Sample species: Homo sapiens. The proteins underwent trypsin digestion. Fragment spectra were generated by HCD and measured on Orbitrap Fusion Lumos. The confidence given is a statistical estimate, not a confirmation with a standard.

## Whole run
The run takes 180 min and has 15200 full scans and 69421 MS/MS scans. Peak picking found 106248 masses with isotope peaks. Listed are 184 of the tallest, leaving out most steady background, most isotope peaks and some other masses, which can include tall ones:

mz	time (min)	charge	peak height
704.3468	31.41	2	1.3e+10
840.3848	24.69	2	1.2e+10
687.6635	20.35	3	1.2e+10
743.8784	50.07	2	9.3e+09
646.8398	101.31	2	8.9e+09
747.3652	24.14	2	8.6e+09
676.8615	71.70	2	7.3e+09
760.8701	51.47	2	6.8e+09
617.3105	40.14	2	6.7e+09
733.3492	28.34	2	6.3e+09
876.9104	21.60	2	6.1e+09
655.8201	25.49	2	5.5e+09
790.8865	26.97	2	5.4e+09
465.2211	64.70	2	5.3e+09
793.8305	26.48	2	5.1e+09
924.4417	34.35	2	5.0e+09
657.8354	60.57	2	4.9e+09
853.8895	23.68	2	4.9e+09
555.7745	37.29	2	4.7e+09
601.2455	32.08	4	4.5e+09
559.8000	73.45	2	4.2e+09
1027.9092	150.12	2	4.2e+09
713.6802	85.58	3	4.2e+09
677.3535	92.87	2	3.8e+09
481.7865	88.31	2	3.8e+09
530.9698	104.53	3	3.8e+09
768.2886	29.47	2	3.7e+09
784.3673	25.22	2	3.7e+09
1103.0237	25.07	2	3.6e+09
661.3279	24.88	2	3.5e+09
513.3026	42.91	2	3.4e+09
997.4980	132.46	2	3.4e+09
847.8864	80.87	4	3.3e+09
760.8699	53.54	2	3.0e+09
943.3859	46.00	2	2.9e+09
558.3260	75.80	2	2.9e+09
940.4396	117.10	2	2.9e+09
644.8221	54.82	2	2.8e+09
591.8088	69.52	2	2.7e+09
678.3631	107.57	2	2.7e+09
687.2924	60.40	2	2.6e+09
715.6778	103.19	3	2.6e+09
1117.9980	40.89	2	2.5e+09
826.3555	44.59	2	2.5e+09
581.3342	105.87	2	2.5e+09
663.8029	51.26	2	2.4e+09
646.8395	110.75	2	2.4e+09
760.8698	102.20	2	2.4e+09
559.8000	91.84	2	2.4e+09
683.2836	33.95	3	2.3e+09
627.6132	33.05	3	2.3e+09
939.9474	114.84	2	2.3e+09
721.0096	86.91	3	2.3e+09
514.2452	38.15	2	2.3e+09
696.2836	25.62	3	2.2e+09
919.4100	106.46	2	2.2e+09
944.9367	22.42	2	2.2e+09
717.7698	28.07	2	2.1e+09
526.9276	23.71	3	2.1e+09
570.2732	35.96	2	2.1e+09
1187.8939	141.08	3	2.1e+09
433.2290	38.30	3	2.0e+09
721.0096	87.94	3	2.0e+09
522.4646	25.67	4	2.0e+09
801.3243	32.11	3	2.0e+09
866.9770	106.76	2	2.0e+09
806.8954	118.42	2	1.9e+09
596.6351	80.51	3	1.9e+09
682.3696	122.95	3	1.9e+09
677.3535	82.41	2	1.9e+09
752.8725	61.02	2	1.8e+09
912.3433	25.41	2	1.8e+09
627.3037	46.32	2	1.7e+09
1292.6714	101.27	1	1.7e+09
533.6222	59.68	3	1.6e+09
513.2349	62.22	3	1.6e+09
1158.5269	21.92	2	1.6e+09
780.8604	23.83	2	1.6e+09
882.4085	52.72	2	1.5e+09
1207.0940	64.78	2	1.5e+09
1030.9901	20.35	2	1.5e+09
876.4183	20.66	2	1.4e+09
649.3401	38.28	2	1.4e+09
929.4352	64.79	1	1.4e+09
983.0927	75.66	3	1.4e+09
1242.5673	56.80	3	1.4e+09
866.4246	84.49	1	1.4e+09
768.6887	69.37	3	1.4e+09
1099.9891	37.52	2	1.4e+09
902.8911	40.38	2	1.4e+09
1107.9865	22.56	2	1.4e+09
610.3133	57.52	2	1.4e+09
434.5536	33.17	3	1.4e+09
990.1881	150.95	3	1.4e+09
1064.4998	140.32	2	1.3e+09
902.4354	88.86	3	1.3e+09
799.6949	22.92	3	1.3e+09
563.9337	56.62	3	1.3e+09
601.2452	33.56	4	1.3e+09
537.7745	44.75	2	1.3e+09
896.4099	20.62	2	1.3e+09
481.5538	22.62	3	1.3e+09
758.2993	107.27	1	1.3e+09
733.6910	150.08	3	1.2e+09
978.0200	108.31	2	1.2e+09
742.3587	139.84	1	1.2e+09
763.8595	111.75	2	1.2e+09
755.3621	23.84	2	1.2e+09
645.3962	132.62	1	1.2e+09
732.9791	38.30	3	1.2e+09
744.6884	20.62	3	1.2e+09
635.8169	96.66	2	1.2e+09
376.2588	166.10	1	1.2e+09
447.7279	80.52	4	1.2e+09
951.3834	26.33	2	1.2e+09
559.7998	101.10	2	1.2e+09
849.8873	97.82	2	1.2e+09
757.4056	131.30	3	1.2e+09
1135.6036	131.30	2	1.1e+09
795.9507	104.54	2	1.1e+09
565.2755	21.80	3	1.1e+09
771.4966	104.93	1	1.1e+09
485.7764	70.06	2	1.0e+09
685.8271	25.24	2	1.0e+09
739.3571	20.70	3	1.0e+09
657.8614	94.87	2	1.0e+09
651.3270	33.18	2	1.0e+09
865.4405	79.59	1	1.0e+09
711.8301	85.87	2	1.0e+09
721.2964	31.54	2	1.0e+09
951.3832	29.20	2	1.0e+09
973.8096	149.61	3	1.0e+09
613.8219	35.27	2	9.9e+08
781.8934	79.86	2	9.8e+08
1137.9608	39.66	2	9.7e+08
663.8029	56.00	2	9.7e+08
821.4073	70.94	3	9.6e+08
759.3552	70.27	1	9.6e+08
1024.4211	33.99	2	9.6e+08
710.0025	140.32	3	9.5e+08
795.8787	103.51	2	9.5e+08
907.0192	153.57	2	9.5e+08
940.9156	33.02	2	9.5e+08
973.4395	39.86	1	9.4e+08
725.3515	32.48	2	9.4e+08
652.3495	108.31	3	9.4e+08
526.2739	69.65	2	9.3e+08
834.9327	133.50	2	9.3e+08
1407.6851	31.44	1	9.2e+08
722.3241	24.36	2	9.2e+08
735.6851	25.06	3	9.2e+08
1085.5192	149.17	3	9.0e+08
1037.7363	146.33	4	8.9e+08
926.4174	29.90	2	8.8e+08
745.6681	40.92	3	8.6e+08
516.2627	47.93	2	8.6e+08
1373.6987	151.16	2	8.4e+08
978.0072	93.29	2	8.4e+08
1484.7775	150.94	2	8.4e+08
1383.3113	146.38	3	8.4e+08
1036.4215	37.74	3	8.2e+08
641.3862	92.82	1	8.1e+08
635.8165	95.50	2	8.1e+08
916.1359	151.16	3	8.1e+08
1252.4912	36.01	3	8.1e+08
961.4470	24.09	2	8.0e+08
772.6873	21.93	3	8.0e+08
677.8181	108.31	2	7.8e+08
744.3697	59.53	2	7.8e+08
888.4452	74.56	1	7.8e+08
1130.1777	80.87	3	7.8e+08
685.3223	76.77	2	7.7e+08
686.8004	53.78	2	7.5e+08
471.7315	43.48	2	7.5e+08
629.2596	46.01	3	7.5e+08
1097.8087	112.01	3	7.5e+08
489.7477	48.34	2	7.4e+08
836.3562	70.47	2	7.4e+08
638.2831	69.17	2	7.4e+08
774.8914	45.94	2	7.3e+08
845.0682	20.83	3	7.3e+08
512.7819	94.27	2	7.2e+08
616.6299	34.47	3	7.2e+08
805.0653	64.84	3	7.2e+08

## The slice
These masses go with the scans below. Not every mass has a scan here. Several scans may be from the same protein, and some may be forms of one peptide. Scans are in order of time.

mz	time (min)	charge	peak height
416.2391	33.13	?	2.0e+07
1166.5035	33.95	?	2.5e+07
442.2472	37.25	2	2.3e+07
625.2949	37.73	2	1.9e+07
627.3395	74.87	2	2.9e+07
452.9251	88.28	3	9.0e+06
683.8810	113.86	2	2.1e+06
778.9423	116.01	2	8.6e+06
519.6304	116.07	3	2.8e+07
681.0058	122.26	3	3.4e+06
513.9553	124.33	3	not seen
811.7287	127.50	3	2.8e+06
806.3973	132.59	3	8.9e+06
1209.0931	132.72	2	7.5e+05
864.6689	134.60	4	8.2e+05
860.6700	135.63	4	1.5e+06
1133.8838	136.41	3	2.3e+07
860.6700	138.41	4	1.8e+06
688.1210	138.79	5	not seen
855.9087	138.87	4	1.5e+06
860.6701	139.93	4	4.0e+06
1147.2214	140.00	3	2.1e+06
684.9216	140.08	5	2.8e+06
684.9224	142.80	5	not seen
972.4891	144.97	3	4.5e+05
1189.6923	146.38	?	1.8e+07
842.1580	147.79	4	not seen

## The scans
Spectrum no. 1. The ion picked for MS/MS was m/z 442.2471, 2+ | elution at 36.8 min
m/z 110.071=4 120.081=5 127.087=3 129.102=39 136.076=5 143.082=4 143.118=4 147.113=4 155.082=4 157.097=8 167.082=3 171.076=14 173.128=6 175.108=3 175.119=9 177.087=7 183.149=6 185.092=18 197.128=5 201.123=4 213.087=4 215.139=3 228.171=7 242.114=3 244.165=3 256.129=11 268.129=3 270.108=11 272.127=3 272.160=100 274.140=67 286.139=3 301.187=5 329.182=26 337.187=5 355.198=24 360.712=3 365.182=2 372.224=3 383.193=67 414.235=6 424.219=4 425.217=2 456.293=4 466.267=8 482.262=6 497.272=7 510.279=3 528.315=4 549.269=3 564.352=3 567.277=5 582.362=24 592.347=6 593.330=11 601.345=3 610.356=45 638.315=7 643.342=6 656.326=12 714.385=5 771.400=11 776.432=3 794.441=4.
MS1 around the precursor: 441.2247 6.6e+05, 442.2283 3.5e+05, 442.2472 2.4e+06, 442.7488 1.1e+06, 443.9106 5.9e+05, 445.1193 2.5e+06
Peptide candidates:
- KVPDGLPSA	0.99
Ions assigned: y2 at 177.087, b2 at 228.171, y3-H2O at 256.129, int. PDG at 270.108, y3 at 274.140, int. DGL at 286.139, int. GLPS at 355.198, int. PDGL at 383.193, b5 at 497.272, int. PDGLPS at 567.277, a6 at 582.362, b6-H2O at 592.347, b6-NH3 at 593.330, b6 at 610.356, y7-H2O at 638.315, y7 at 656.326, b8-H2O at 776.432, b8 at 794.441

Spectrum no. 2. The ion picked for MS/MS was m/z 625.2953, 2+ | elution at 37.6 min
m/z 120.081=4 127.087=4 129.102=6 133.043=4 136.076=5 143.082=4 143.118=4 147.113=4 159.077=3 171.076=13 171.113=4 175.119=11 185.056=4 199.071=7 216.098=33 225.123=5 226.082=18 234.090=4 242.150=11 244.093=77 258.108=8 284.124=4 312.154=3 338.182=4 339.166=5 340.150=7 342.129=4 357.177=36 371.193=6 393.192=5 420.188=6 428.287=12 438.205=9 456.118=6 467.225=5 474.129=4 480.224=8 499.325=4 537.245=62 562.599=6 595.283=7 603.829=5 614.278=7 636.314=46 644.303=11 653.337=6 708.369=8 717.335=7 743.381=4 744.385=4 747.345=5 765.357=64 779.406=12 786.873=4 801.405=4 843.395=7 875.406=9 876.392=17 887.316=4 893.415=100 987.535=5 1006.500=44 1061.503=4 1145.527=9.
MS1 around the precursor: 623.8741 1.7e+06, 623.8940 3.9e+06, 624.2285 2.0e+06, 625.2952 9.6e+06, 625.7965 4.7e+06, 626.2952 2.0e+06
Peptide candidates:
- NEIQEVGSSMR	0.99
Ions assigned: y1 at 175.119, a2 at 216.098, b2-H2O at 226.082, int. IQ at 242.150, b2 at 244.093, int. QE at 258.108, b3-H2O at 339.166, b3-NH3 at 340.150, b3 at 357.177, int. EIQ at 371.193, y3 at 393.192, y8-H2O 2+ at 438.205, b4-H2O at 467.225, y4 at 480.224, y5 at 537.245, b5 at 614.278, y6 at 636.314, y7-H2O at 747.345, y7 at 765.357, y8-H2O at 875.406, y8-NH3 at 876.392, y8 at 893.415, y9 at 1006.500

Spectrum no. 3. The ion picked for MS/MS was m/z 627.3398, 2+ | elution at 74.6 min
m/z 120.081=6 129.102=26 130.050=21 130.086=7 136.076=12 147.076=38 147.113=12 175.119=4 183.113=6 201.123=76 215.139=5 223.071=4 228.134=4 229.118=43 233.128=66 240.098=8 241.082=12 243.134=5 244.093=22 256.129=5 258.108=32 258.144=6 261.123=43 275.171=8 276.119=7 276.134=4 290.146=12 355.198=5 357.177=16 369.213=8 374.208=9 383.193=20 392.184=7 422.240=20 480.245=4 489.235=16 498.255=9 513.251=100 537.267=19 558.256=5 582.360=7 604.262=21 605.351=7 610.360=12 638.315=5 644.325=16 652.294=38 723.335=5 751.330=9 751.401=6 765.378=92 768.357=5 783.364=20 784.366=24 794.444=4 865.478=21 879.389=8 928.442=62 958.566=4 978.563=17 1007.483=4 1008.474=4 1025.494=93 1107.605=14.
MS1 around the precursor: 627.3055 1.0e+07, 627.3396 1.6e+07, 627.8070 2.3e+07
Against scan 1, this peptide measures about 370.19 Da heavier. Shared peaks include scan 1's b6 and b8. Moved by the same mass: that scan's y3 to 644.325 (y6 here).
Peptide candidates:
- KVPDGLPSALEQ	0.85
Ions assigned: y1-NH3 at 130.050, y1 at 147.076, y2-H2O at 258.108, y2 at 276.119, b4-H2O at 422.240, b5-NH3 at 480.245, a6 at 582.360, b6 at 610.360, y6 at 644.325, b8 at 794.444, b9 at 865.478, b10 at 978.563, b11 at 1107.605

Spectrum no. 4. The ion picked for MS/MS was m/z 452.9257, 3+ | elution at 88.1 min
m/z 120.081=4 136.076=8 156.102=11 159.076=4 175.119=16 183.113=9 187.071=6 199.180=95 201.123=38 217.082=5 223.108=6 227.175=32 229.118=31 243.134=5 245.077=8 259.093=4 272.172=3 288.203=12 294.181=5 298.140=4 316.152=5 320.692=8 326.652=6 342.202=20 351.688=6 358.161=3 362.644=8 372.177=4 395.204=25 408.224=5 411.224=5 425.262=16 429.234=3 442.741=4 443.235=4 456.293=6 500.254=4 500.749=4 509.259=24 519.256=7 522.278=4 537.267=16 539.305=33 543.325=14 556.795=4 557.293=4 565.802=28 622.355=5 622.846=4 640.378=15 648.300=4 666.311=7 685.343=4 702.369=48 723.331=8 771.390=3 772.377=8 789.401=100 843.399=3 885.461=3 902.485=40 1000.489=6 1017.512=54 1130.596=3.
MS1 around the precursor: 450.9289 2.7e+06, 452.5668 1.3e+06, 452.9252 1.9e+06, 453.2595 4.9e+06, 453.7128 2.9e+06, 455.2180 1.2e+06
Peptide candidates:
- ILLDLSYNHLR	0.99
Ions assigned: immonium Y at 136.076, y1 at 175.119, int. LS-H2O at 183.113, a2 at 199.180, int. LS at 201.123, b2 at 227.175, int. LD at 229.118, y2 at 288.203, int. DLS-H2O at 298.140, int. DLS at 316.152, int. LLD at 342.202, y5 2+ at 351.688, y6 2+ at 395.204, y3 at 425.262, int. LDLS at 429.234, y7-H2O 2+ at 442.741, y7-NH3 2+ at 443.235, y8-H2O 2+ at 500.254, y8-NH3 2+ at 500.749, y8 2+ at 509.259, y4-NH3 at 522.278, y4 at 539.305, y9-H2O 2+ at 556.795, y9-NH3 2+ at 557.293, y9 2+ at 565.802, y5-NH3 at 685.343, y5 at 702.369, y6-H2O at 771.390, y6-NH3 at 772.377, y6 at 789.401, y7-NH3 at 885.461, y7 at 902.485, y8-NH3 at 1000.489, y8 at 1017.512, y9 at 1130.596

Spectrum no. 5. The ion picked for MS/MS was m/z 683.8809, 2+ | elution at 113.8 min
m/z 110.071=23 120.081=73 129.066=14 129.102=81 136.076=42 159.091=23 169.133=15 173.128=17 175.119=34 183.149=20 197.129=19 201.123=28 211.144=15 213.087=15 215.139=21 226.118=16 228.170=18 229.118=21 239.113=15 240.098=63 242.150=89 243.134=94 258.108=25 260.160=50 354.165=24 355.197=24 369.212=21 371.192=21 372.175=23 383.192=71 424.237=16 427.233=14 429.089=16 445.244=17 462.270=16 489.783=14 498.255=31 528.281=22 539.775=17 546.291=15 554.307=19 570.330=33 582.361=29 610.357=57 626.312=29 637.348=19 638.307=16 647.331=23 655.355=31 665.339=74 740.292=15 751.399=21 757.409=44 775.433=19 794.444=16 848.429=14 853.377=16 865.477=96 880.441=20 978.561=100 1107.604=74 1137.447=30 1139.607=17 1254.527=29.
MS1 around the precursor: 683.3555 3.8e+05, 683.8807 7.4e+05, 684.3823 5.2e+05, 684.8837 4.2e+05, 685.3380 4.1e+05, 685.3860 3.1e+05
Relative to scan 3, the neutral mass is about 113.08 Da heavier. The peaks in common include that scan's b6, b8, b9, b10 and b11. Shifted by that mass: scan 3's y1 to 260.160 (y2 here), y6 to 757.409 (y7 here).
Peptide candidates:
- KVPDGLPSALEQL	0.99
Ions assigned: b2-NH3 at 211.144, b2 at 228.170, y2-H2O at 242.150, y2-NH3 at 243.134, y2 at 260.160, int. GLPS at 355.197, int. LPSA at 369.212, y3-H2O at 371.192, y3-NH3 at 372.175, int. PDGL at 383.192, b9-H2O 2+ at 424.237, b10 2+ at 489.783, int. PSALE at 498.255, b11 2+ at 554.307, a6 at 582.361, b6 at 610.357, int. PSALEQ at 626.312, y7 at 757.409, b8 at 794.444, b9 at 865.477, b10 at 978.561, b11 at 1107.604

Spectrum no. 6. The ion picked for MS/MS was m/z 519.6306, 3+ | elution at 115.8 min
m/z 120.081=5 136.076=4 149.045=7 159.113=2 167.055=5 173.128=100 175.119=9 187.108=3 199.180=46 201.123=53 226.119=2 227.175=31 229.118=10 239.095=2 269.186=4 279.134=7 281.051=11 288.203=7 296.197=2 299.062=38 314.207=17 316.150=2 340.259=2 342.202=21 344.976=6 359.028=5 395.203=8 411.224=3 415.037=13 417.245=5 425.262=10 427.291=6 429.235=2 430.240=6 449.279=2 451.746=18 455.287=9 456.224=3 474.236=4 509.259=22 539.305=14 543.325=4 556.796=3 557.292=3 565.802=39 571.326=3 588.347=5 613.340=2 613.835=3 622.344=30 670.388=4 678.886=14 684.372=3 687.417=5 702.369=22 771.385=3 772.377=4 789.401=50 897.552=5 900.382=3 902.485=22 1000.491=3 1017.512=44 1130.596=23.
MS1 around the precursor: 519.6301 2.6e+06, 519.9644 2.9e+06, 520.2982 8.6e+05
Compared with scan 4, this peptide measures about 200.11 Da heavier. The peaks in common include that scan's y5, y6, y6 2+, y7, y8, y8 2+, y9 and y9 2+. Moved by the same mass, divided by the ion's charge: scan 4's b2 to 427.291 (b4 here), y5 2+ to 451.746 (y7 2+ here).
Peptide candidates:
- SLILLDLSYNHLR	0.99
Ions assigned: immonium Y at 136.076, a2 at 173.128, y1 at 175.119, int. LI-CO at 199.180, b2 at 201.123, int. LI at 227.175, int. LD at 229.118, y2 at 288.203, b3-H2O at 296.197, b3 at 314.207, int. DLS at 316.150, int. LIL at 340.259, int. LLD at 342.202, y6 2+ at 395.203, y3 at 425.262, b4 at 427.291, int. LDLS at 429.235, y7 2+ at 451.746, int. ILLD at 455.287, y8 2+ at 509.259, y4 at 539.305, y9-H2O 2+ at 556.796, y9-NH3 2+ at 557.292, y9 2+ at 565.802, y10-H2O 2+ at 613.340, y10-NH3 2+ at 613.835, y10 2+ at 622.344, y11 2+ at 678.886, y5 at 702.369, y6-H2O at 771.385, y6-NH3 at 772.377, y6 at 789.401, y7 at 902.485, y8-NH3 at 1000.491, y8 at 1017.512, y9 at 1130.596

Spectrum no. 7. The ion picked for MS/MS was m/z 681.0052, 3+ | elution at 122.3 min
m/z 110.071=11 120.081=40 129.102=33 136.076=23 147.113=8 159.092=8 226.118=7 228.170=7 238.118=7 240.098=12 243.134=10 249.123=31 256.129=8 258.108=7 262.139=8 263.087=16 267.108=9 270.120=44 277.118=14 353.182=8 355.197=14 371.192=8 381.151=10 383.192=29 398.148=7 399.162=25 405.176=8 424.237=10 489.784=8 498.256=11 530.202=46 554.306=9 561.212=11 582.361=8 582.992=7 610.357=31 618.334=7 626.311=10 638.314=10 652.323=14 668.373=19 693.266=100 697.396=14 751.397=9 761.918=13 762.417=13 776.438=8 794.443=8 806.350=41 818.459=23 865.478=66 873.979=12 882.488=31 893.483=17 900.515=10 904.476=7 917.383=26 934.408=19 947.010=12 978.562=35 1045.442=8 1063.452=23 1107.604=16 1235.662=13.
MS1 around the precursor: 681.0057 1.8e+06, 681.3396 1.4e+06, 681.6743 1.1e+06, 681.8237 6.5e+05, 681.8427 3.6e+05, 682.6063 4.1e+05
Compared with scan 5, this peptide measures about 674.25 Da heavier. The peaks in common include that scan's b2, b6, b8, b9, b10, b10 2+, b11 and b11 2+. Shifted by that mass: that scan's y2 to 934.408 (y7 here).
Peptide candidates:
- KVPDGLPSALEQLYMEHN	0.99
Ions assigned: immonium H at 110.071, immonium Y at 136.076, b2 at 228.170, int. PSA-H2O at 238.118, int. EQ-H2O at 240.098, int. LE at 243.134, int. PSA at 256.129, int. EQ at 258.108, int. EH at 267.108, y2 at 270.120, int. LEQ-H2O at 353.182, int. GLPS at 355.197, int. LEQ at 371.192, y3-H2O at 381.151, int. PDGL at 383.192, int. MEH at 398.148, y3 at 399.162, b9-H2O 2+ at 424.237, b10 2+ at 489.784, int. PSALE at 498.256, y4 at 530.202, b11 2+ at 554.306, int. YMEH at 561.212, a6 at 582.361, b6 at 610.357, b12 2+ at 618.334, int. PSALEQ at 626.311, y5 at 693.266, b8-H2O at 776.438, b8 at 794.443, y6 at 806.350, b9 at 865.478, y7-NH3 at 917.383, y7 at 934.408, b10 at 978.562, y8-H2O at 1045.442, y8 at 1063.452, b11 at 1107.604, b12 at 1235.662

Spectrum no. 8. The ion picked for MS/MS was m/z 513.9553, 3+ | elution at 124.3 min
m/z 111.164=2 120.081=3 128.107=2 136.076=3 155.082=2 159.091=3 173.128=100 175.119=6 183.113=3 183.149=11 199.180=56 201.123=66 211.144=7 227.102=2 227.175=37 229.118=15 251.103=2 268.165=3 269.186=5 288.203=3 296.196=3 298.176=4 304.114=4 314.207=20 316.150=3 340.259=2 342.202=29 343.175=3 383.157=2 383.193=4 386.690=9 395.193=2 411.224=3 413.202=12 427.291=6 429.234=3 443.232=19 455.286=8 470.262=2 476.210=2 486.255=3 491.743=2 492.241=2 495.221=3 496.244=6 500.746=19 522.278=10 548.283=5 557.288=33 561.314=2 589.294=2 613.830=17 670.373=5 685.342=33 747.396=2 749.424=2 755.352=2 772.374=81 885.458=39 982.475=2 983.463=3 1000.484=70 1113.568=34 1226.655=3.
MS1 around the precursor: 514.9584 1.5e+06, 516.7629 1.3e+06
Compared with scan 6, the neutral mass is about 17.03 Da lighter. The peaks in common include that scan's b2, b3, b4, y1 and y2. Shifted by that mass, divided by the ion's charge: that scan's y4 to 522.278, y5 to 685.342, y6 to 772.374, y6 2+ to 386.690, y7 to 885.458.
Peptide candidates:
- SLILLDLSYN[Ammonia-loss]HLR	0.70
Ions assigned: immonium Y at 136.076, a2 at 173.128, y1 at 175.119, b2-H2O at 183.113, int. LI-CO at 199.180, b2 at 201.123, int. LI at 227.175, int. LD at 229.118, int. SY at 251.103, y2 at 288.203, b3-H2O at 296.196, b3 at 314.207, int. DLS at 316.150, int. LIL at 340.259, int. LLD at 342.202, y5 2+ at 343.175, y6 2+ at 386.690, b4 at 427.291, int. LDLS at 429.234, y7 2+ at 443.232, int. ILLD at 455.286, y8-H2O 2+ at 491.743, y8-H2O 2+ isotope at 492.241, y8 2+ at 500.746, y4 at 522.278, y9-H2O 2+ at 548.283, y9 2+ at 557.288, y10 2+ at 613.830, y11 2+ at 670.373, y5 at 685.342, y6-NH3 at 755.352, y6 at 772.374, y7 at 885.458, y8-H2O at 982.475, y8-NH3 at 983.463, y8 at 1000.484, y9 at 1113.568, y10 at 1226.655

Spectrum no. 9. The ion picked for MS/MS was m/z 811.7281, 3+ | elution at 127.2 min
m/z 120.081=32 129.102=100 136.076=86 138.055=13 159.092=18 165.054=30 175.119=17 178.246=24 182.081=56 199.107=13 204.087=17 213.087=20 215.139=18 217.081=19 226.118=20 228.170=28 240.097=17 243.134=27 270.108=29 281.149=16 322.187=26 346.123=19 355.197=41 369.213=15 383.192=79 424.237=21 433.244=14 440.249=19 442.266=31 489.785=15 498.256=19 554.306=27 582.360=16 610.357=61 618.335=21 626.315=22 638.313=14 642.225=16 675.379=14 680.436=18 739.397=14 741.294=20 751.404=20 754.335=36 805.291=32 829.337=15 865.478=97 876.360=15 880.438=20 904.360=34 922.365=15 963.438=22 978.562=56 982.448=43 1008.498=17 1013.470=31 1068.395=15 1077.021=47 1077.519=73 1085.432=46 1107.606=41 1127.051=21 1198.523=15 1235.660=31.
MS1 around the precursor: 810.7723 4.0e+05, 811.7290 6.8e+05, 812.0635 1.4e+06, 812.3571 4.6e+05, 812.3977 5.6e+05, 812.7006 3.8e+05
Against scan 7, the neutral mass is about 392.17 Da heavier. Recurring here: that scan's b6, b9, b10, b10 2+, b11, b11 2+, b12 and b12 2+. Shifted by that mass: that scan's y4 to 922.365 (y7 here), y5 to 1085.432 (y8 here), y6 to 1198.523 (y9 here).
Peptide candidates:
- KVPDGLPSALEQLYM[Oxidation]EHNNVY	0.95
Ions assigned: immonium Y at 136.076, y1 at 182.081, int. PD at 213.087, int. LE-CO at 215.139, b2 at 228.170, int. LE at 243.134, int. PDG at 270.108, y2 at 281.149, int. GLPS at 355.197, int. LPSA at 369.213, int. PDGL at 383.192, b9-H2O 2+ at 424.237, b9 2+ at 433.244, b4 at 440.249, b10 2+ at 489.785, int. PSALE at 498.256, b11 2+ at 554.306, a6 at 582.360, b6 at 610.357, b12 2+ at 618.335, int. PSALEQ at 626.315, b9 at 865.478, y7-H2O at 904.360, y7 at 922.365, b10 at 978.562, b19 2+ at 1077.021, b19 2+ isotope at 1077.519, y8 at 1085.432, b11 at 1107.606, y9 at 1198.523, b12 at 1235.660

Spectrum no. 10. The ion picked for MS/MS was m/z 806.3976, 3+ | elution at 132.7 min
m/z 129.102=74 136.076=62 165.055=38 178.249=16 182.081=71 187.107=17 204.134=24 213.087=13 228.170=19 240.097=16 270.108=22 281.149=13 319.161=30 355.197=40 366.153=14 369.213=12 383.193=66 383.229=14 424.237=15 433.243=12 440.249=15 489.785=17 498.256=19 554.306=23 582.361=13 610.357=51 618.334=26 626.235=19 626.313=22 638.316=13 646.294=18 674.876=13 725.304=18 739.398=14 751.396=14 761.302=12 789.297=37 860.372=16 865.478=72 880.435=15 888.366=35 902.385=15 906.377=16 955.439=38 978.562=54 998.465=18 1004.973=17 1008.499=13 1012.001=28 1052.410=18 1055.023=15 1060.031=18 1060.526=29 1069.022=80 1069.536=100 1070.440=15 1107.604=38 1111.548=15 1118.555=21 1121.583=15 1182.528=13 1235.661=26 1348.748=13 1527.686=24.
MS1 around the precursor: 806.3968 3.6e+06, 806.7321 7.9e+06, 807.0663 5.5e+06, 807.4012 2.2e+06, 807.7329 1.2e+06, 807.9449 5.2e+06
Compared with scan 9, this peptide measures about 15.99 Da lighter. Recurring here: scan 9's b10, b10 2+, b11, b11 2+, b12, b12 2+, y1 and y2. Moved by the same mass, divided by the ion's charge: scan 9's b19 2+ to 1069.022, y7 to 906.377, y9 to 1182.528.
Peptide candidates:
- KVPDGLPSALEQLYMEHNNVY	0.99
Ions assigned: immonium Y at 136.076, y1 at 182.081, int. PD at 213.087, b2 at 228.170, int. PDG at 270.108, y2 at 281.149, int. GLPS at 355.197, int. HNN at 366.153, int. LPSA at 369.213, int. PDGL at 383.193, b9-H2O 2+ at 424.237, b9 2+ at 433.243, b4 at 440.249, b10 2+ at 489.785, int. PSALE at 498.256, b11 2+ at 554.306, a6 at 582.361, b6 at 610.357, b12 2+ at 618.334, int. PSALEQ at 626.313, y5 at 646.294, b13 2+ at 674.876, b9 at 865.478, y7-H2O at 888.366, y7 at 906.377, b10 at 978.562, b18 2+ at 1012.001, y8-NH3 at 1052.410, b19 2+ at 1069.022, b11 at 1107.604, b20 2+ at 1118.555, y9 at 1182.528, b12 at 1235.661, b13 at 1348.748

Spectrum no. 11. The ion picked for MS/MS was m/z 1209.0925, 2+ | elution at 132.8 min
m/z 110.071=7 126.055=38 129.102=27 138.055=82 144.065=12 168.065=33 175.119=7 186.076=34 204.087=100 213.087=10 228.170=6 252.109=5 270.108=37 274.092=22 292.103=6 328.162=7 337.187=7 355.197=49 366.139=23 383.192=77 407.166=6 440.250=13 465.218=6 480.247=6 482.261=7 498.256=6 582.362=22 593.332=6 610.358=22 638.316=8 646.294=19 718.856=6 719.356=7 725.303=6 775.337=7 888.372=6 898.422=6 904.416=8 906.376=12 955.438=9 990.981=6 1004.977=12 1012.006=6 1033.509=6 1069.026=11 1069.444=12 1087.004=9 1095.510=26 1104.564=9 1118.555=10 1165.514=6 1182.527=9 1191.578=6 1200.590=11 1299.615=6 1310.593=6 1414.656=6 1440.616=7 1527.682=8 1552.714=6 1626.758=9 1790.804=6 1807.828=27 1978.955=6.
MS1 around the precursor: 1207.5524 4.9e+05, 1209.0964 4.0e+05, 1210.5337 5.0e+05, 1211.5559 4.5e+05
The same neutral mass as scan 10, in a different charge state and at about the same time. Recurring here: that scan's b4, b6, b18 2+, b19 2+, b20 2+, y5, y7 and y9.
Peptide candidates:
- KVPDGLPSALEQLYMEHNNVY	0.99
Ions assigned: immonium H at 110.071, b2 at 228.170, int. PDG at 270.108, int. NNV at 328.162, int. GLPS at 355.197, int. PDGL at 383.192, b4 at 440.250, int. HNNV at 465.218, b5-NH3 at 480.247, int. PSALE at 498.256, a6 at 582.362, b6-NH3 at 593.332, b6 at 610.358, y5 at 646.294, y6 at 775.337, y7-H2O at 888.372, y15 2+ at 904.416, y7 at 906.376, b18 2+ at 1012.006, b19 2+ at 1069.026, y8 at 1069.444, y19-NH3 2+ at 1087.004, y19 2+ at 1095.510, b20 2+ at 1118.555, y9-NH3 at 1165.514, y9 at 1182.527, p-NH3 2+ at 1200.590, y10 at 1310.593, y12 at 1552.714, y15-NH3 at 1790.804, y15 at 1807.828

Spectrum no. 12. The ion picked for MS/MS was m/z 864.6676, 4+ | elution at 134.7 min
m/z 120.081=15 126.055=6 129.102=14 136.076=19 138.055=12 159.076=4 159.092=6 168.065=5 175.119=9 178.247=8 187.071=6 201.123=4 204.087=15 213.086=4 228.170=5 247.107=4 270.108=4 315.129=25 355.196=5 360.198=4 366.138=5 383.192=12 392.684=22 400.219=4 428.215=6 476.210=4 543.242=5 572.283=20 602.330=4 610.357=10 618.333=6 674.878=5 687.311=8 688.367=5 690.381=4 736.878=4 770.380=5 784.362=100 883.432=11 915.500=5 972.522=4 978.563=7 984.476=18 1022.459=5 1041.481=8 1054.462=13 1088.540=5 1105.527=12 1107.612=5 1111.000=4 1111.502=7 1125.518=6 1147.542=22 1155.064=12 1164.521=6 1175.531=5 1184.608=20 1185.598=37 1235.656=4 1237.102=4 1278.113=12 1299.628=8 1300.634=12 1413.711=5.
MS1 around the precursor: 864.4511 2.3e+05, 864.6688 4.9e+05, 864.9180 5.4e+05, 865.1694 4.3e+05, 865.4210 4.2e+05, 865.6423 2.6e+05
Compared with scan 9, this peptide measures about 1022.48 Da heavier. Shared peaks include that scan's b2, b6, b10, b11, b12 and b12 2+.
Peptide candidates:
- KVPDGLPSALEQLYM[Oxidation]EH[Carbamidomethyl]NNVYTVPDSYFR	0.65
- KVPDGLPSALEQLYM[Oxidation]E[Carbamidomethyl]HNNVYTVPDSYFR	0.10
Ions assigned for the first candidate: immonium F at 120.081, immonium Y at 136.076, int. SA at 159.076, y1 at 175.119, int. TV at 201.123, int. PD at 213.086, b2 at 228.170, int. PDG at 270.108, int. GLPS at 355.196, int. PDGL at 383.192, y6 2+ at 392.684, y4 at 572.283, b6 at 610.357, b12 2+ at 618.333, b13 2+ at 674.878, y5 at 687.311, b7-NH3 at 690.381, b20 3+ at 770.380, y6 at 784.362, y7 at 883.432, b10 at 978.563, y8 at 984.476, y16-CH4SO 2+ at 1022.459, y16 2+ at 1054.462, b19 2+ at 1105.527, b11 at 1107.612, y17 2+ at 1111.000, y17 2+ isotope at 1111.502, y9 at 1147.542, b20 2+ at 1155.064, b12 at 1235.656, b22-H2O 2+ at 1278.113

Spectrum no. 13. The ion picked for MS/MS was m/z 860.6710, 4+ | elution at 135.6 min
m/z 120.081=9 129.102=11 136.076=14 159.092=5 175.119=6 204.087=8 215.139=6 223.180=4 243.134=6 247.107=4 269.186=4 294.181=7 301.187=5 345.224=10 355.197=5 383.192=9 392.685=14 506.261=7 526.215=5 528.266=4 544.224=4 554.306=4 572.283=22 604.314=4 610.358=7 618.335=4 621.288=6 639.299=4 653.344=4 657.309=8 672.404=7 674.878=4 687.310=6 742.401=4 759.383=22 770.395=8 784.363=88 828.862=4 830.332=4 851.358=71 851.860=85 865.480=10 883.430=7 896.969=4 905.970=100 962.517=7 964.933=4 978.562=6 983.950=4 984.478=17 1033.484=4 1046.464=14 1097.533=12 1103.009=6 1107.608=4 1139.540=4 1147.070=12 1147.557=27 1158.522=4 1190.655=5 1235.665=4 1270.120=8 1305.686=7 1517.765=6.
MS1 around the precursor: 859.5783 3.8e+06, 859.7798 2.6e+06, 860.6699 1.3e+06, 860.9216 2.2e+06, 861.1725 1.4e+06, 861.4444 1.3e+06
Against scan 10, this peptide measures about 1022.48 Da heavier. Recurring here: scan 10's b6, b9, b10, b11, b11 2+, b12, b12 2+ and b13 2+.
Peptide candidates:
- KVPDGLPSALEQLYMEH[Carbamidomethyl]NNVYTVPDSYFR	0.55
- KVPDGLPSALEQLYM[Carbamidomethyl]EHNNVYTVPDSYFR	0.15
- KVPDGLPSALEQLYME[Carbamidomethyl]HNNVYTVPDSYFR	0.05
Ions assigned for the first candidate: immonium F at 120.081, immonium Y at 136.076, y1 at 175.119, int. GLPS at 355.197, int. PDGL at 383.192, y6 2+ at 392.685, b11 2+ at 554.306, y4 at 572.283, b6 at 610.358, b12 2+ at 618.335, b13 2+ at 674.878, y5 at 687.310, y6 at 784.363, b9 at 865.480, y7 at 883.430, y15 2+ at 964.933, b10 at 978.562, y8 at 984.478, y16 2+ at 1046.464, b19 2+ at 1097.533, y17 2+ at 1103.009, b11 at 1107.608, b20 2+ at 1147.070, y18-NH3 2+ at 1158.522, b12 at 1235.665, b22-H2O 2+ at 1270.120

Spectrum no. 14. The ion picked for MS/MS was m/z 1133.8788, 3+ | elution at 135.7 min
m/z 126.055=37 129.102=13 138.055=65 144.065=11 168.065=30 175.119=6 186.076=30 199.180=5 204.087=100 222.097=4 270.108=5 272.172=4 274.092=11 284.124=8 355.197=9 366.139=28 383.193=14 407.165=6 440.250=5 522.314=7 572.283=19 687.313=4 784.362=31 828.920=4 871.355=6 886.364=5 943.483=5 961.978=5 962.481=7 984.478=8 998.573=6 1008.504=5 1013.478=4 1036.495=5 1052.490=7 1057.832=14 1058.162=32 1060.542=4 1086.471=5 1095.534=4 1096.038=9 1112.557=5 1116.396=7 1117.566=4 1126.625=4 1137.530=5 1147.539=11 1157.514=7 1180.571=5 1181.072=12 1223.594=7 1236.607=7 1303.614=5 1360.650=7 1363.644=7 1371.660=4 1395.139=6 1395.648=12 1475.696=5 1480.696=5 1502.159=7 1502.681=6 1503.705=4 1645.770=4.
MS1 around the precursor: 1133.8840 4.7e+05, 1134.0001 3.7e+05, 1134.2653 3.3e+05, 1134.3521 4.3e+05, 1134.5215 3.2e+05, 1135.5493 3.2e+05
Peptide candidates:
- KVPDGLPSALEQLYM[Oxidation]EHN[Deamidated]NVYTVPDSYFR	0.80
Ions assigned: y1 at 175.119, b4 at 440.250, y4 at 572.283, y5 at 687.313, y6 at 784.362, y8 at 984.478, y27 3+ at 1058.162, y9 at 1147.539, y21 2+ at 1303.614, y11 at 1360.650, y23-CH4SO 2+ at 1363.644, y23 2+ at 1395.648, y12 at 1475.696, y25 2+ at 1480.696

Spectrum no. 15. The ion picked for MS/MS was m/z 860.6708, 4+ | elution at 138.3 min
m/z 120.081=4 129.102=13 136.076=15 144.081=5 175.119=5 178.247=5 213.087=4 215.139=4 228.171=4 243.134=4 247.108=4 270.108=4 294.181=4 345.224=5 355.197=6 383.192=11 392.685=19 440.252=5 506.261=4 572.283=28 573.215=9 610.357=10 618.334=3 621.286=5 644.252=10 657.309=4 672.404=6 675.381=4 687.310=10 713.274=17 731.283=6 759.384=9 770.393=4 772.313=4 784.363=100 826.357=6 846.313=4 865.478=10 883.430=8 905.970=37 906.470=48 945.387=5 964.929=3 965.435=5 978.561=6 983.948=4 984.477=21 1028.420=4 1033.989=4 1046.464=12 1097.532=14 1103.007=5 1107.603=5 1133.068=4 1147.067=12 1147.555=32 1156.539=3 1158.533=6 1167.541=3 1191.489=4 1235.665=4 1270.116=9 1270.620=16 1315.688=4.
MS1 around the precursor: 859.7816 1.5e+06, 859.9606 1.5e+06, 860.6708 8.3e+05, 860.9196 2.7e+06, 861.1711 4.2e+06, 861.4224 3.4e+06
Relative to scan 10, the neutral mass is about 1022.48 Da heavier. Recurring here: that scan's b2, b4, b6, b9, b10, b11, b12 and b12 2+.
Peptide candidates:
- KVPDGLPSALEQLYMEH[Carbamidomethyl]NNVYTVPDSYFR	0.50
- KVPDGLPSALEQLYM[Carbamidomethyl]EHNNVYTVPDSYFR	0.15
- KVPDGLPSALEQLYME[Carbamidomethyl]HNNVYTVPDSYFR	0.05
Ions assigned for the first candidate: immonium F at 120.081, immonium Y at 136.076, y1 at 175.119, int. PD at 213.087, int. LE-CO at 215.139, b2 at 228.171, int. LE at 243.134, int. PDG at 270.108, int. GLPS at 355.197, int. PDGL at 383.192, y6 2+ at 392.685, b4 at 440.252, y4 at 572.283, b6 at 610.357, b12 2+ at 618.334, y5 at 687.310, y6 at 784.363, b9 at 865.478, y7 at 883.430, y15 2+ at 964.929, y15 2+ isotope at 965.435, b10 at 978.561, y8 at 984.477, y16 2+ at 1046.464, b19 2+ at 1097.532, y17 2+ at 1103.007, b11 at 1107.603, b20 2+ at 1147.067, y18-NH3 2+ at 1158.533, b12 at 1235.665, b22-H2O 2+ at 1270.116, b22-NH3 2+ at 1270.620

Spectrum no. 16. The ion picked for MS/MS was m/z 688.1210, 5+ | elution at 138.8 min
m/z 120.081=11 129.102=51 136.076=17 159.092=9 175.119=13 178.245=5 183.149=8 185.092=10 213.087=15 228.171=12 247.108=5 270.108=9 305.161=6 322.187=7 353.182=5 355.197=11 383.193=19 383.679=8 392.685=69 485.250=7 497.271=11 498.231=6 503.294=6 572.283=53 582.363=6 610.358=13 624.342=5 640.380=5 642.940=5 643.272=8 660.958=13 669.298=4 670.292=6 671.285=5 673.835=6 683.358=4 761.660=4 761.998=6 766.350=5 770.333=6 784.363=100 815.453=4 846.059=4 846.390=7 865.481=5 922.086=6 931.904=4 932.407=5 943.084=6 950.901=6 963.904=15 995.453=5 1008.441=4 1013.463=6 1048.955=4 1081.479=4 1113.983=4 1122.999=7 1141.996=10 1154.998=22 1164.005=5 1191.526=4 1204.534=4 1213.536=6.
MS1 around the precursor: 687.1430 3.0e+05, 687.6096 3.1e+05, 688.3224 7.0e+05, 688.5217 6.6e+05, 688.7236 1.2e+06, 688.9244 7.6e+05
Peptide candidates:
- KVPDGLPSALEQLYM[Oxidation]EHNNVYTVPDSYFR and a calcium ion in place of two protons (+37.947 Da), position not fixed by the fragments	0.35
Ions assigned: immonium F at 120.081, immonium Y at 136.076, y1 at 175.119, int. PS at 185.092, int. PD at 213.087, b2 at 228.171, int. PDG at 270.108, y2-NH3 at 305.161, y2 at 322.187, int. GLPS at 355.197, int. PDGL at 383.193, y6-H2O 2+ at 383.679, y6 2+ at 392.685, y3 at 485.250, b5 at 497.271, y4 at 572.283, a6 at 582.363, b6 at 610.358, y5-H2O at 669.298, y6-H2O at 766.350, y6 at 784.363, b9 at 865.481, y23 3+ at 943.084

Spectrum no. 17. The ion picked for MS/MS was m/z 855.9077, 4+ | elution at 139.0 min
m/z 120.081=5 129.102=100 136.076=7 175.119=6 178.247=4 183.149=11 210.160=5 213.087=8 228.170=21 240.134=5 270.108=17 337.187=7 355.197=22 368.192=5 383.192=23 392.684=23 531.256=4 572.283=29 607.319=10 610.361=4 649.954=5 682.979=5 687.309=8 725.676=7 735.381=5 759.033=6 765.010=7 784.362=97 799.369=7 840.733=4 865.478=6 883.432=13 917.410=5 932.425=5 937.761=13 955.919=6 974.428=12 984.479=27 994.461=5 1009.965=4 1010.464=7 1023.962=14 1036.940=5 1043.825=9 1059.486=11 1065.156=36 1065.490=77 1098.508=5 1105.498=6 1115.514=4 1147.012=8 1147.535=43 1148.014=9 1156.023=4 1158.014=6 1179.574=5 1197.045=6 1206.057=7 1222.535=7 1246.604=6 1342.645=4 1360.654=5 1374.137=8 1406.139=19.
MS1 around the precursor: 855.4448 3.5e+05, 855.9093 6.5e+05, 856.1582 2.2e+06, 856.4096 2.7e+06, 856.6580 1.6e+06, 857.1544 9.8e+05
Against scan 9, the neutral mass is about 987.44 Da heavier. The peaks in common include scan 9's b2, b6 and b9.
Peptide candidates:
- KVPDGLPSALEQLYM[Oxidation]EHNNVYTVPDSYFR plus a sodium ion in place of a proton (+21.982 Da), site not determined	0.85
Ions assigned: immonium F at 120.081, immonium Y at 136.076, y1 at 175.119, b2-H2O at 210.160, int. PD at 213.087, b2 at 228.170, b5-H2O 2+ at 240.134, int. PDG at 270.108, int. GLPS at 355.197, int. PDGL at 383.192, y6 2+ at 392.684, y4 at 572.283, b6 at 610.361, y5 at 687.309, b19 3+ at 725.676, y6 at 784.362, b9 at 865.478, y7 at 883.432, y23 3+ at 937.761, y8 at 984.479, y25 3+ at 994.461, y16 2+ at 1036.940, y27 3+ at 1065.156, y27 3+ isotope at 1065.490, y9 at 1147.535, y10 at 1246.604, y11-H2O at 1342.645, y11 at 1360.654, y23-CH4SO 2+ at 1374.137, y23 2+ at 1406.139

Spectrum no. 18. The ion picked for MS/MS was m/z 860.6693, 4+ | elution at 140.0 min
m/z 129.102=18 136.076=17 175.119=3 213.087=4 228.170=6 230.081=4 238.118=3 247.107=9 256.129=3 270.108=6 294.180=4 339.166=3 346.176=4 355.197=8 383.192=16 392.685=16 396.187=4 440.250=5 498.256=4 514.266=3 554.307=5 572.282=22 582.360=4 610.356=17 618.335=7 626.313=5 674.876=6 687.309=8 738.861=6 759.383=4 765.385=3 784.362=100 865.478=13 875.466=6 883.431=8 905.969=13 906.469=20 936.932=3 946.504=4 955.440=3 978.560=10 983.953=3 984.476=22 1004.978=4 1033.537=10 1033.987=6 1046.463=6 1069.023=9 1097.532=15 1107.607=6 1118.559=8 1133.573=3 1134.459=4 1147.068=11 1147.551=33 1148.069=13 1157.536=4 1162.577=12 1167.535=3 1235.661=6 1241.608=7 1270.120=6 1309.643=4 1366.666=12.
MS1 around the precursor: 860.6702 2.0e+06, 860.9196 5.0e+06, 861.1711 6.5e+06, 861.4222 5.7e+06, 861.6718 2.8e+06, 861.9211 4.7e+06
Relative to scan 10, the neutral mass is about 1022.48 Da heavier. Shared peaks include scan 10's b6, b9, b10, b11, b11 2+, b12, b12 2+ and b13 2+.
Peptide candidates:
- KVPDGLPSALEQLYMEH[Carbamidomethyl]NNVYTVPDSYFR	0.55
- KVPDGLPSALEQLYM[Carbamidomethyl]EHNNVYTVPDSYFR	0.15
- KVPDGLPSALEQLYME[Carbamidomethyl]HNNVYTVPDSYFR	0.05
Ions assigned for the first candidate: immonium Y at 136.076, y1 at 175.119, int. PD at 213.087, b2 at 228.170, int. PSA-H2O at 238.118, int. PSA at 256.129, int. PDG at 270.108, int. GLPS at 355.197, int. PDGL at 383.192, y6 2+ at 392.685, b4 at 440.250, int. PSALE at 498.256, b11 2+ at 554.307, y4 at 572.282, a6 at 582.360, b6 at 610.356, b12 2+ at 618.335, int. PSALEQ at 626.313, b13 2+ at 674.876, y5 at 687.309, y6 at 784.362, b9 at 865.478, y7 at 883.431, b10 at 978.560, y8 at 984.476, y16 2+ at 1046.463, b19 2+ at 1097.532, b11 at 1107.607, b20 2+ at 1147.068, y9 at 1147.551, b12 at 1235.661, b22-H2O 2+ at 1270.120

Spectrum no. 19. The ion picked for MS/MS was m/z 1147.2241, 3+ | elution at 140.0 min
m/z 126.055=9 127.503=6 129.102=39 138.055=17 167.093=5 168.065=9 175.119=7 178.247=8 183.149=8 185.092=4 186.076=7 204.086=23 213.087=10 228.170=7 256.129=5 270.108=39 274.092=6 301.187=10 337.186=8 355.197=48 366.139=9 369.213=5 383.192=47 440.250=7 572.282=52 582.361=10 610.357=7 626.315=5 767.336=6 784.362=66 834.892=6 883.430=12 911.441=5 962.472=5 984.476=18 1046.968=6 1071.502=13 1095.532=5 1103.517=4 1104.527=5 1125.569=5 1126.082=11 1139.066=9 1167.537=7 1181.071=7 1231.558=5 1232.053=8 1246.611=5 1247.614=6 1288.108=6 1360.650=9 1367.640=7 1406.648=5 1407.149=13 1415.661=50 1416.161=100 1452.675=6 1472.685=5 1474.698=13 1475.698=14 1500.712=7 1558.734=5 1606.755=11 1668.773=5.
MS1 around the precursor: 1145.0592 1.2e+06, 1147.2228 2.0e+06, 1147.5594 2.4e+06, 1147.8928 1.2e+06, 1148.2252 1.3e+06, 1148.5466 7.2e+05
Relative to scan 10, the neutral mass is about 1022.48 Da heavier. Recurring here: scan 10's b2, b4 and b6. Moved by the same mass: that scan's y5 to 1668.773 (y13 here).
Peptide candidates:
- KVPDGLPSALEQLYMEH[Carbamidomethyl]NNVYTVPDSYFR	0.90
Ions assigned: y1 at 175.119, b2 at 228.170, int. PSA at 256.129, int. PDG at 270.108, int. GLPS at 355.197, int. LPSA at 369.213, int. PDGL at 383.192, b4 at 440.250, y4 at 572.282, a6 at 582.361, b6 at 610.357, int. PSALEQ at 626.315, y6-NH3 at 767.336, y6 at 784.362, y13 2+ at 834.892, y7 at 883.430, y8 at 984.476, y27 3+ at 1071.502, y28 3+ at 1104.527, y19 2+ at 1231.558, y19 2+ isotope at 1232.053, y10 at 1246.611, y10 isotope at 1247.614, y20 2+ at 1288.108, y11 at 1360.650, y23-H2O 2+ at 1406.648, y23-NH3 2+ at 1407.149, y23 2+ at 1415.661, y23 2+ isotope at 1416.161, y12 at 1474.698, y12 isotope at 1475.698, y25 2+ at 1500.712, y27 2+ at 1606.755, y13 at 1668.773

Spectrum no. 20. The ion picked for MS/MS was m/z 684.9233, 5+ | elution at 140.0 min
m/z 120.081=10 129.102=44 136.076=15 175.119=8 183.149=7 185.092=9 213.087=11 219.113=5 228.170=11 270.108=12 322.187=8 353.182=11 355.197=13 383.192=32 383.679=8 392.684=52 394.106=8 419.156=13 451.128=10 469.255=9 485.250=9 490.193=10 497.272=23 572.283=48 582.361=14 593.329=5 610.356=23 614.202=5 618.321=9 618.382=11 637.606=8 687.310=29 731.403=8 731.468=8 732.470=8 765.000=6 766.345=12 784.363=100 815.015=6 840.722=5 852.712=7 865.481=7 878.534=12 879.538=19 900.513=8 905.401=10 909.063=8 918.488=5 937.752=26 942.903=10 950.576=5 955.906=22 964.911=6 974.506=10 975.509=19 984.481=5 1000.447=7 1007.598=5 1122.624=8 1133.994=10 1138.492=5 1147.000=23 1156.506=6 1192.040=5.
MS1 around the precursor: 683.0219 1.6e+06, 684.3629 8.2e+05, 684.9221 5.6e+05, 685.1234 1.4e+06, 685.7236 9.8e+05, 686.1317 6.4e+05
Peptide candidates:
- KVPDGLPSALEQLYMEHNNVYTVPDSYFR and a potassium ion in place of a proton (+37.956 Da), position not fixed by the fragments	0.40
Ions assigned: immonium F at 120.081, immonium Y at 136.076, y1 at 175.119, int. PS at 185.092, int. PD at 213.087, b2 at 228.170, int. PDG at 270.108, y2 at 322.187, int. GLPS at 355.197, int. PDGL at 383.192, y6-H2O 2+ at 383.679, y6 2+ at 392.684, y3 at 485.250, b5 at 497.272, y4 at 572.283, a6 at 582.361, b6-NH3 at 593.329, b6 at 610.356, y5 at 687.310, y6-H2O at 766.345, y6 at 784.363, y19 3+ at 815.015, y20 3+ at 852.712, b9 at 865.481, y22 3+ at 905.401, y23 3+ at 937.752, y8 at 984.481

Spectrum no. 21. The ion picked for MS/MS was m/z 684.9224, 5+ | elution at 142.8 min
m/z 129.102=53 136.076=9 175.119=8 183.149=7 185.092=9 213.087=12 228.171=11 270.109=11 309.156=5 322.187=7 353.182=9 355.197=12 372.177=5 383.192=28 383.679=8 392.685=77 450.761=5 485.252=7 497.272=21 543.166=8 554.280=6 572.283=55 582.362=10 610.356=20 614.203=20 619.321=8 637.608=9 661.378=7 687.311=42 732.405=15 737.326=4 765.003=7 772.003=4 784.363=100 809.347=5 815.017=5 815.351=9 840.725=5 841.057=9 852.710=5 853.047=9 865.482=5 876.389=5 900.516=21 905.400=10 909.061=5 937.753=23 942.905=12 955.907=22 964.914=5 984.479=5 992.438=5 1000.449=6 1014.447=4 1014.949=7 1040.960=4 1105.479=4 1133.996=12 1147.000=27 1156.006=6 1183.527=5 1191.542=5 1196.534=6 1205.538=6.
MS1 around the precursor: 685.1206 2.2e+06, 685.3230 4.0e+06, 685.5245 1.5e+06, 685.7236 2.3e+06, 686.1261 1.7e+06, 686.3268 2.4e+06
Compared with scan 19, the neutral mass is about 19.07 Da lighter. Recurring here: that scan's b2, b6, y1, y4, y6 and y8.
Peptide candidates:
- KVPDGLPSALEQLYMEHNNVYTVPDSYFR and a calcium ion in place of two protons (+37.947 Da), position not fixed by the fragments	0.90
Ions assigned: immonium Y at 136.076, y1 at 175.119, int. PS at 185.092, int. PD at 213.087, b2 at 228.171, int. PDG at 270.109, y2 at 322.187, int. GLPS at 355.197, int. PDGL at 383.192, y6-H2O 2+ at 383.679, y6 2+ at 392.685, y3 at 485.252, b5 at 497.272, y4 at 572.283, a6 at 582.362, b6 at 610.356, y5 at 687.311, y6 at 784.363, y19 3+ at 815.017, y19 3+ isotope at 815.351, y20 3+ at 852.710, y20 3+ isotope at 853.047, b9 at 865.482, y21 3+ at 876.389, y22 3+ at 905.400, y23 3+ at 937.753, y8 at 984.479

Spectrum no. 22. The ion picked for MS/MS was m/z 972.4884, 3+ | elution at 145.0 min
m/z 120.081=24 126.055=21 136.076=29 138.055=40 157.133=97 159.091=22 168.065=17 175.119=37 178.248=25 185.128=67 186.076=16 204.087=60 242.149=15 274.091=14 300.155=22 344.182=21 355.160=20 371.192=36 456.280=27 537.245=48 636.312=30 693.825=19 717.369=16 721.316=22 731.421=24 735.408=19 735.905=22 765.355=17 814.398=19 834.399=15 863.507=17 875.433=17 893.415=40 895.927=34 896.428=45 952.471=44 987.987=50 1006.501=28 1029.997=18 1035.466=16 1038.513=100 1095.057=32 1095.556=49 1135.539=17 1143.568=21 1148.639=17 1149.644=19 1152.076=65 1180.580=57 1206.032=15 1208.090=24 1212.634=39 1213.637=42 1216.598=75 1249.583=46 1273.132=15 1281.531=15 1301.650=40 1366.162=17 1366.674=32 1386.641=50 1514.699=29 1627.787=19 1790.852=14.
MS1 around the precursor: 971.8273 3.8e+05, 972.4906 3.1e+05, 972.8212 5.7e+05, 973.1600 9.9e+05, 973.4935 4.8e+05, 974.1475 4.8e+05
Against scan 2, this peptide measures about 1665.87 Da heavier. Recurring here: that scan's y1, y5, y6, y7, y8 and y9.
Peptide candidates:
- ALEGLENLTALYLQHNEIQEVGSSMR	0.99
Ions assigned: immonium Y at 136.076, a2 at 157.133, y1 at 175.119, b2 at 185.128, int. LQ at 242.149, int. LEG at 300.155, b4 at 371.192, y5 at 537.245, y6 at 636.312, y12 2+ at 693.825, y7 at 765.355, y14 2+ at 814.398, y8 at 893.415, y15 2+ at 895.927, y15 2+ isotope at 896.428, y16 2+ at 952.471, y17 2+ at 987.987, y9 at 1006.501, y18-NH3 2+ at 1029.997, y18 2+ at 1038.513, y19 2+ at 1095.057, y19 2+ isotope at 1095.556, y10 at 1135.539, y20-NH3 2+ at 1143.568, y20 2+ at 1152.076, y21-NH3 2+ at 1208.090, y21 2+ at 1216.598, y11 at 1249.583, y22 2+ at 1273.132, y23 2+ at 1301.650, y24 2+ at 1366.162, y24 2+ isotope at 1366.674, y12 at 1386.641, y13 at 1514.699, y14 at 1627.787, y15 at 1790.852

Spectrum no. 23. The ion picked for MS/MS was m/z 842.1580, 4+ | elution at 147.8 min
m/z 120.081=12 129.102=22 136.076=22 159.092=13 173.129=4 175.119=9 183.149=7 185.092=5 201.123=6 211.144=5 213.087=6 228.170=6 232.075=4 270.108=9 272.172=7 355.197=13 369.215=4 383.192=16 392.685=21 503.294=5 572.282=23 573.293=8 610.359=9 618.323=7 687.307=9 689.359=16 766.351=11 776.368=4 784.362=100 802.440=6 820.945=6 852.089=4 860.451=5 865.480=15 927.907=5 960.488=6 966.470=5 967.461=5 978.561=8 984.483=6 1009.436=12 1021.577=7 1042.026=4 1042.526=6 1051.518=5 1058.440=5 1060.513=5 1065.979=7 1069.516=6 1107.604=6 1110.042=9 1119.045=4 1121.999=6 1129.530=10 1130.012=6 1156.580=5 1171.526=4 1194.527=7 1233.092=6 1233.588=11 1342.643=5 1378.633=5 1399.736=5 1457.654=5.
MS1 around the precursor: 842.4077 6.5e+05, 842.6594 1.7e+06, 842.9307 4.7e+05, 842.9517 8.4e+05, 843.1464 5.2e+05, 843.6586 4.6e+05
Peptide candidates:
- KVPDGLPSALEQLYMEHN[Ammonia-loss]NVYTVPDSYFR	0.40
- KVPDGLPSALEQLYMEHNN[Ammonia-loss]VYTVPDSYFR	0.35
Ions assigned for the first candidate: immonium F at 120.081, immonium Y at 136.076, int. TV-CO at 173.129, y1 at 175.119, int. PS at 185.092, int. TV at 201.123, b2-NH3 at 211.144, int. PD at 213.087, b2 at 228.170, int. PDG at 270.108, int. GLPS at 355.197, int. LPSA at 369.215, int. PDGL at 383.192, y6 2+ at 392.685, y4 at 572.282, b6 at 610.359, y5 at 687.307, y6-H2O at 766.351, y6 at 784.362, b9 at 865.480, y15 2+ at 927.907, y8-H2O at 966.470, y8-NH3 at 967.461, b10 at 978.561, y8 at 984.483, y16 2+ at 1009.436, b19 2+ at 1060.513, y17 2+ at 1065.979, b11 at 1107.604, b20 2+ at 1110.042, y9-H2O at 1129.530, y18 2+ at 1130.012, y19 2+ at 1194.527, b22-H2O 2+ at 1233.092, b22-NH3 2+ at 1233.588, y11-H2O at 1342.643, y23 2+ at 1378.633, y12 at 1457.654

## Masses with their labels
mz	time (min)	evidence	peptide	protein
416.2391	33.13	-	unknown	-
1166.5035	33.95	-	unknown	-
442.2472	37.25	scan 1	KVPDGLPSA	FMOD
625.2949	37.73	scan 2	NEIQEVGSSMR	FMOD
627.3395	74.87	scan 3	KVPDGLPSALEQ	FMOD
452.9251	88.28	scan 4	ILLDLSYNHLR	FMOD
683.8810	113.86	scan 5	KVPDGLPSALEQL	FMOD
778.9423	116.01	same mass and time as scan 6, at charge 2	SLILLDLSYNHLR	FMOD
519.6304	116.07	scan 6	SLILLDLSYNHLR	FMOD
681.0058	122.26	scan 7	KVPDGLPSALEQLYMEHN	FMOD
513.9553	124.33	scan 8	SLILLDLSYN[Ammonia-loss]HLR (uncertain)	FMOD, if the peptide is right
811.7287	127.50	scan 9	KVPDGLPSALEQLYM[Oxidation]EHNNVY	FMOD
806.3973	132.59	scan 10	KVPDGLPSALEQLYMEHNNVY	FMOD
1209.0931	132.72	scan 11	KVPDGLPSALEQLYMEHNNVY	FMOD
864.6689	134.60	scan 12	KVPDGLPSALEQLYM[Oxidation]EH[Carbamidomethyl]NNVYTVPDSYFR (uncertain)	FMOD, if the peptide is right
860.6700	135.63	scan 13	KVPDGLPSALEQLYMEH[Carbamidomethyl]NNVYTVPDSYFR (uncertain)	FMOD, if the peptide is right
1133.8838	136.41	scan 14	KVPDGLPSALEQLYM[Oxidation]EHN[Deamidated]NVYTVPDSYFR (uncertain)	FMOD, if the peptide is right
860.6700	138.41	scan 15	KVPDGLPSALEQLYMEH[Carbamidomethyl]NNVYTVPDSYFR (uncertain)	FMOD, if the peptide is right
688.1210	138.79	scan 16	KVPDGLPSALEQLYM[Oxidation]EHNNVYTVPDSYFR and a calcium ion in place of two protons (+37.947 Da), position not fixed by the fragments (only a guess)	FMOD, if the peptide is right
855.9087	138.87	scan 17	KVPDGLPSALEQLYM[Oxidation]EHNNVYTVPDSYFR with a sodium ion in place of a proton (+21.982 Da) (unlocalised)	FMOD
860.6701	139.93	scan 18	KVPDGLPSALEQLYMEH[Carbamidomethyl]NNVYTVPDSYFR (uncertain)	FMOD, if the peptide is right
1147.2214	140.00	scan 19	KVPDGLPSALEQLYMEH[Carbamidomethyl]NNVYTVPDSYFR	FMOD
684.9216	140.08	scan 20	KVPDGLPSALEQLYMEHNNVYTVPDSYFR + a potassium ion in place of a proton (+37.956 Da) (site open) (only a guess)	FMOD, if the peptide is right
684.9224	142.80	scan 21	KVPDGLPSALEQLYMEHNNVYTVPDSYFR and a calcium ion in place of two protons (+37.947 Da), position not fixed by the fragments	FMOD
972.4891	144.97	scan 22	ALEGLENLTALYLQHNEIQEVGSSMR	FMOD
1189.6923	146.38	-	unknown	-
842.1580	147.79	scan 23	KVPDGLPSALEQLYMEHN[Ammonia-loss]NVYTVPDSYFR (only a guess)	FMOD, if the peptide is right

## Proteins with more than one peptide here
- Scans 1, 2, 3, 4, 5, 6, 7, 9, 10, 11, 17, 19, 21 and 22: 10 peptides of Fibromodulin (FMOD, Q06828). These scans cover residues 195-220 and 224-265 of its 376 residues. Scans 8, 12, 13, 14, 15, 16, 18, 20 and 23 may belong here too.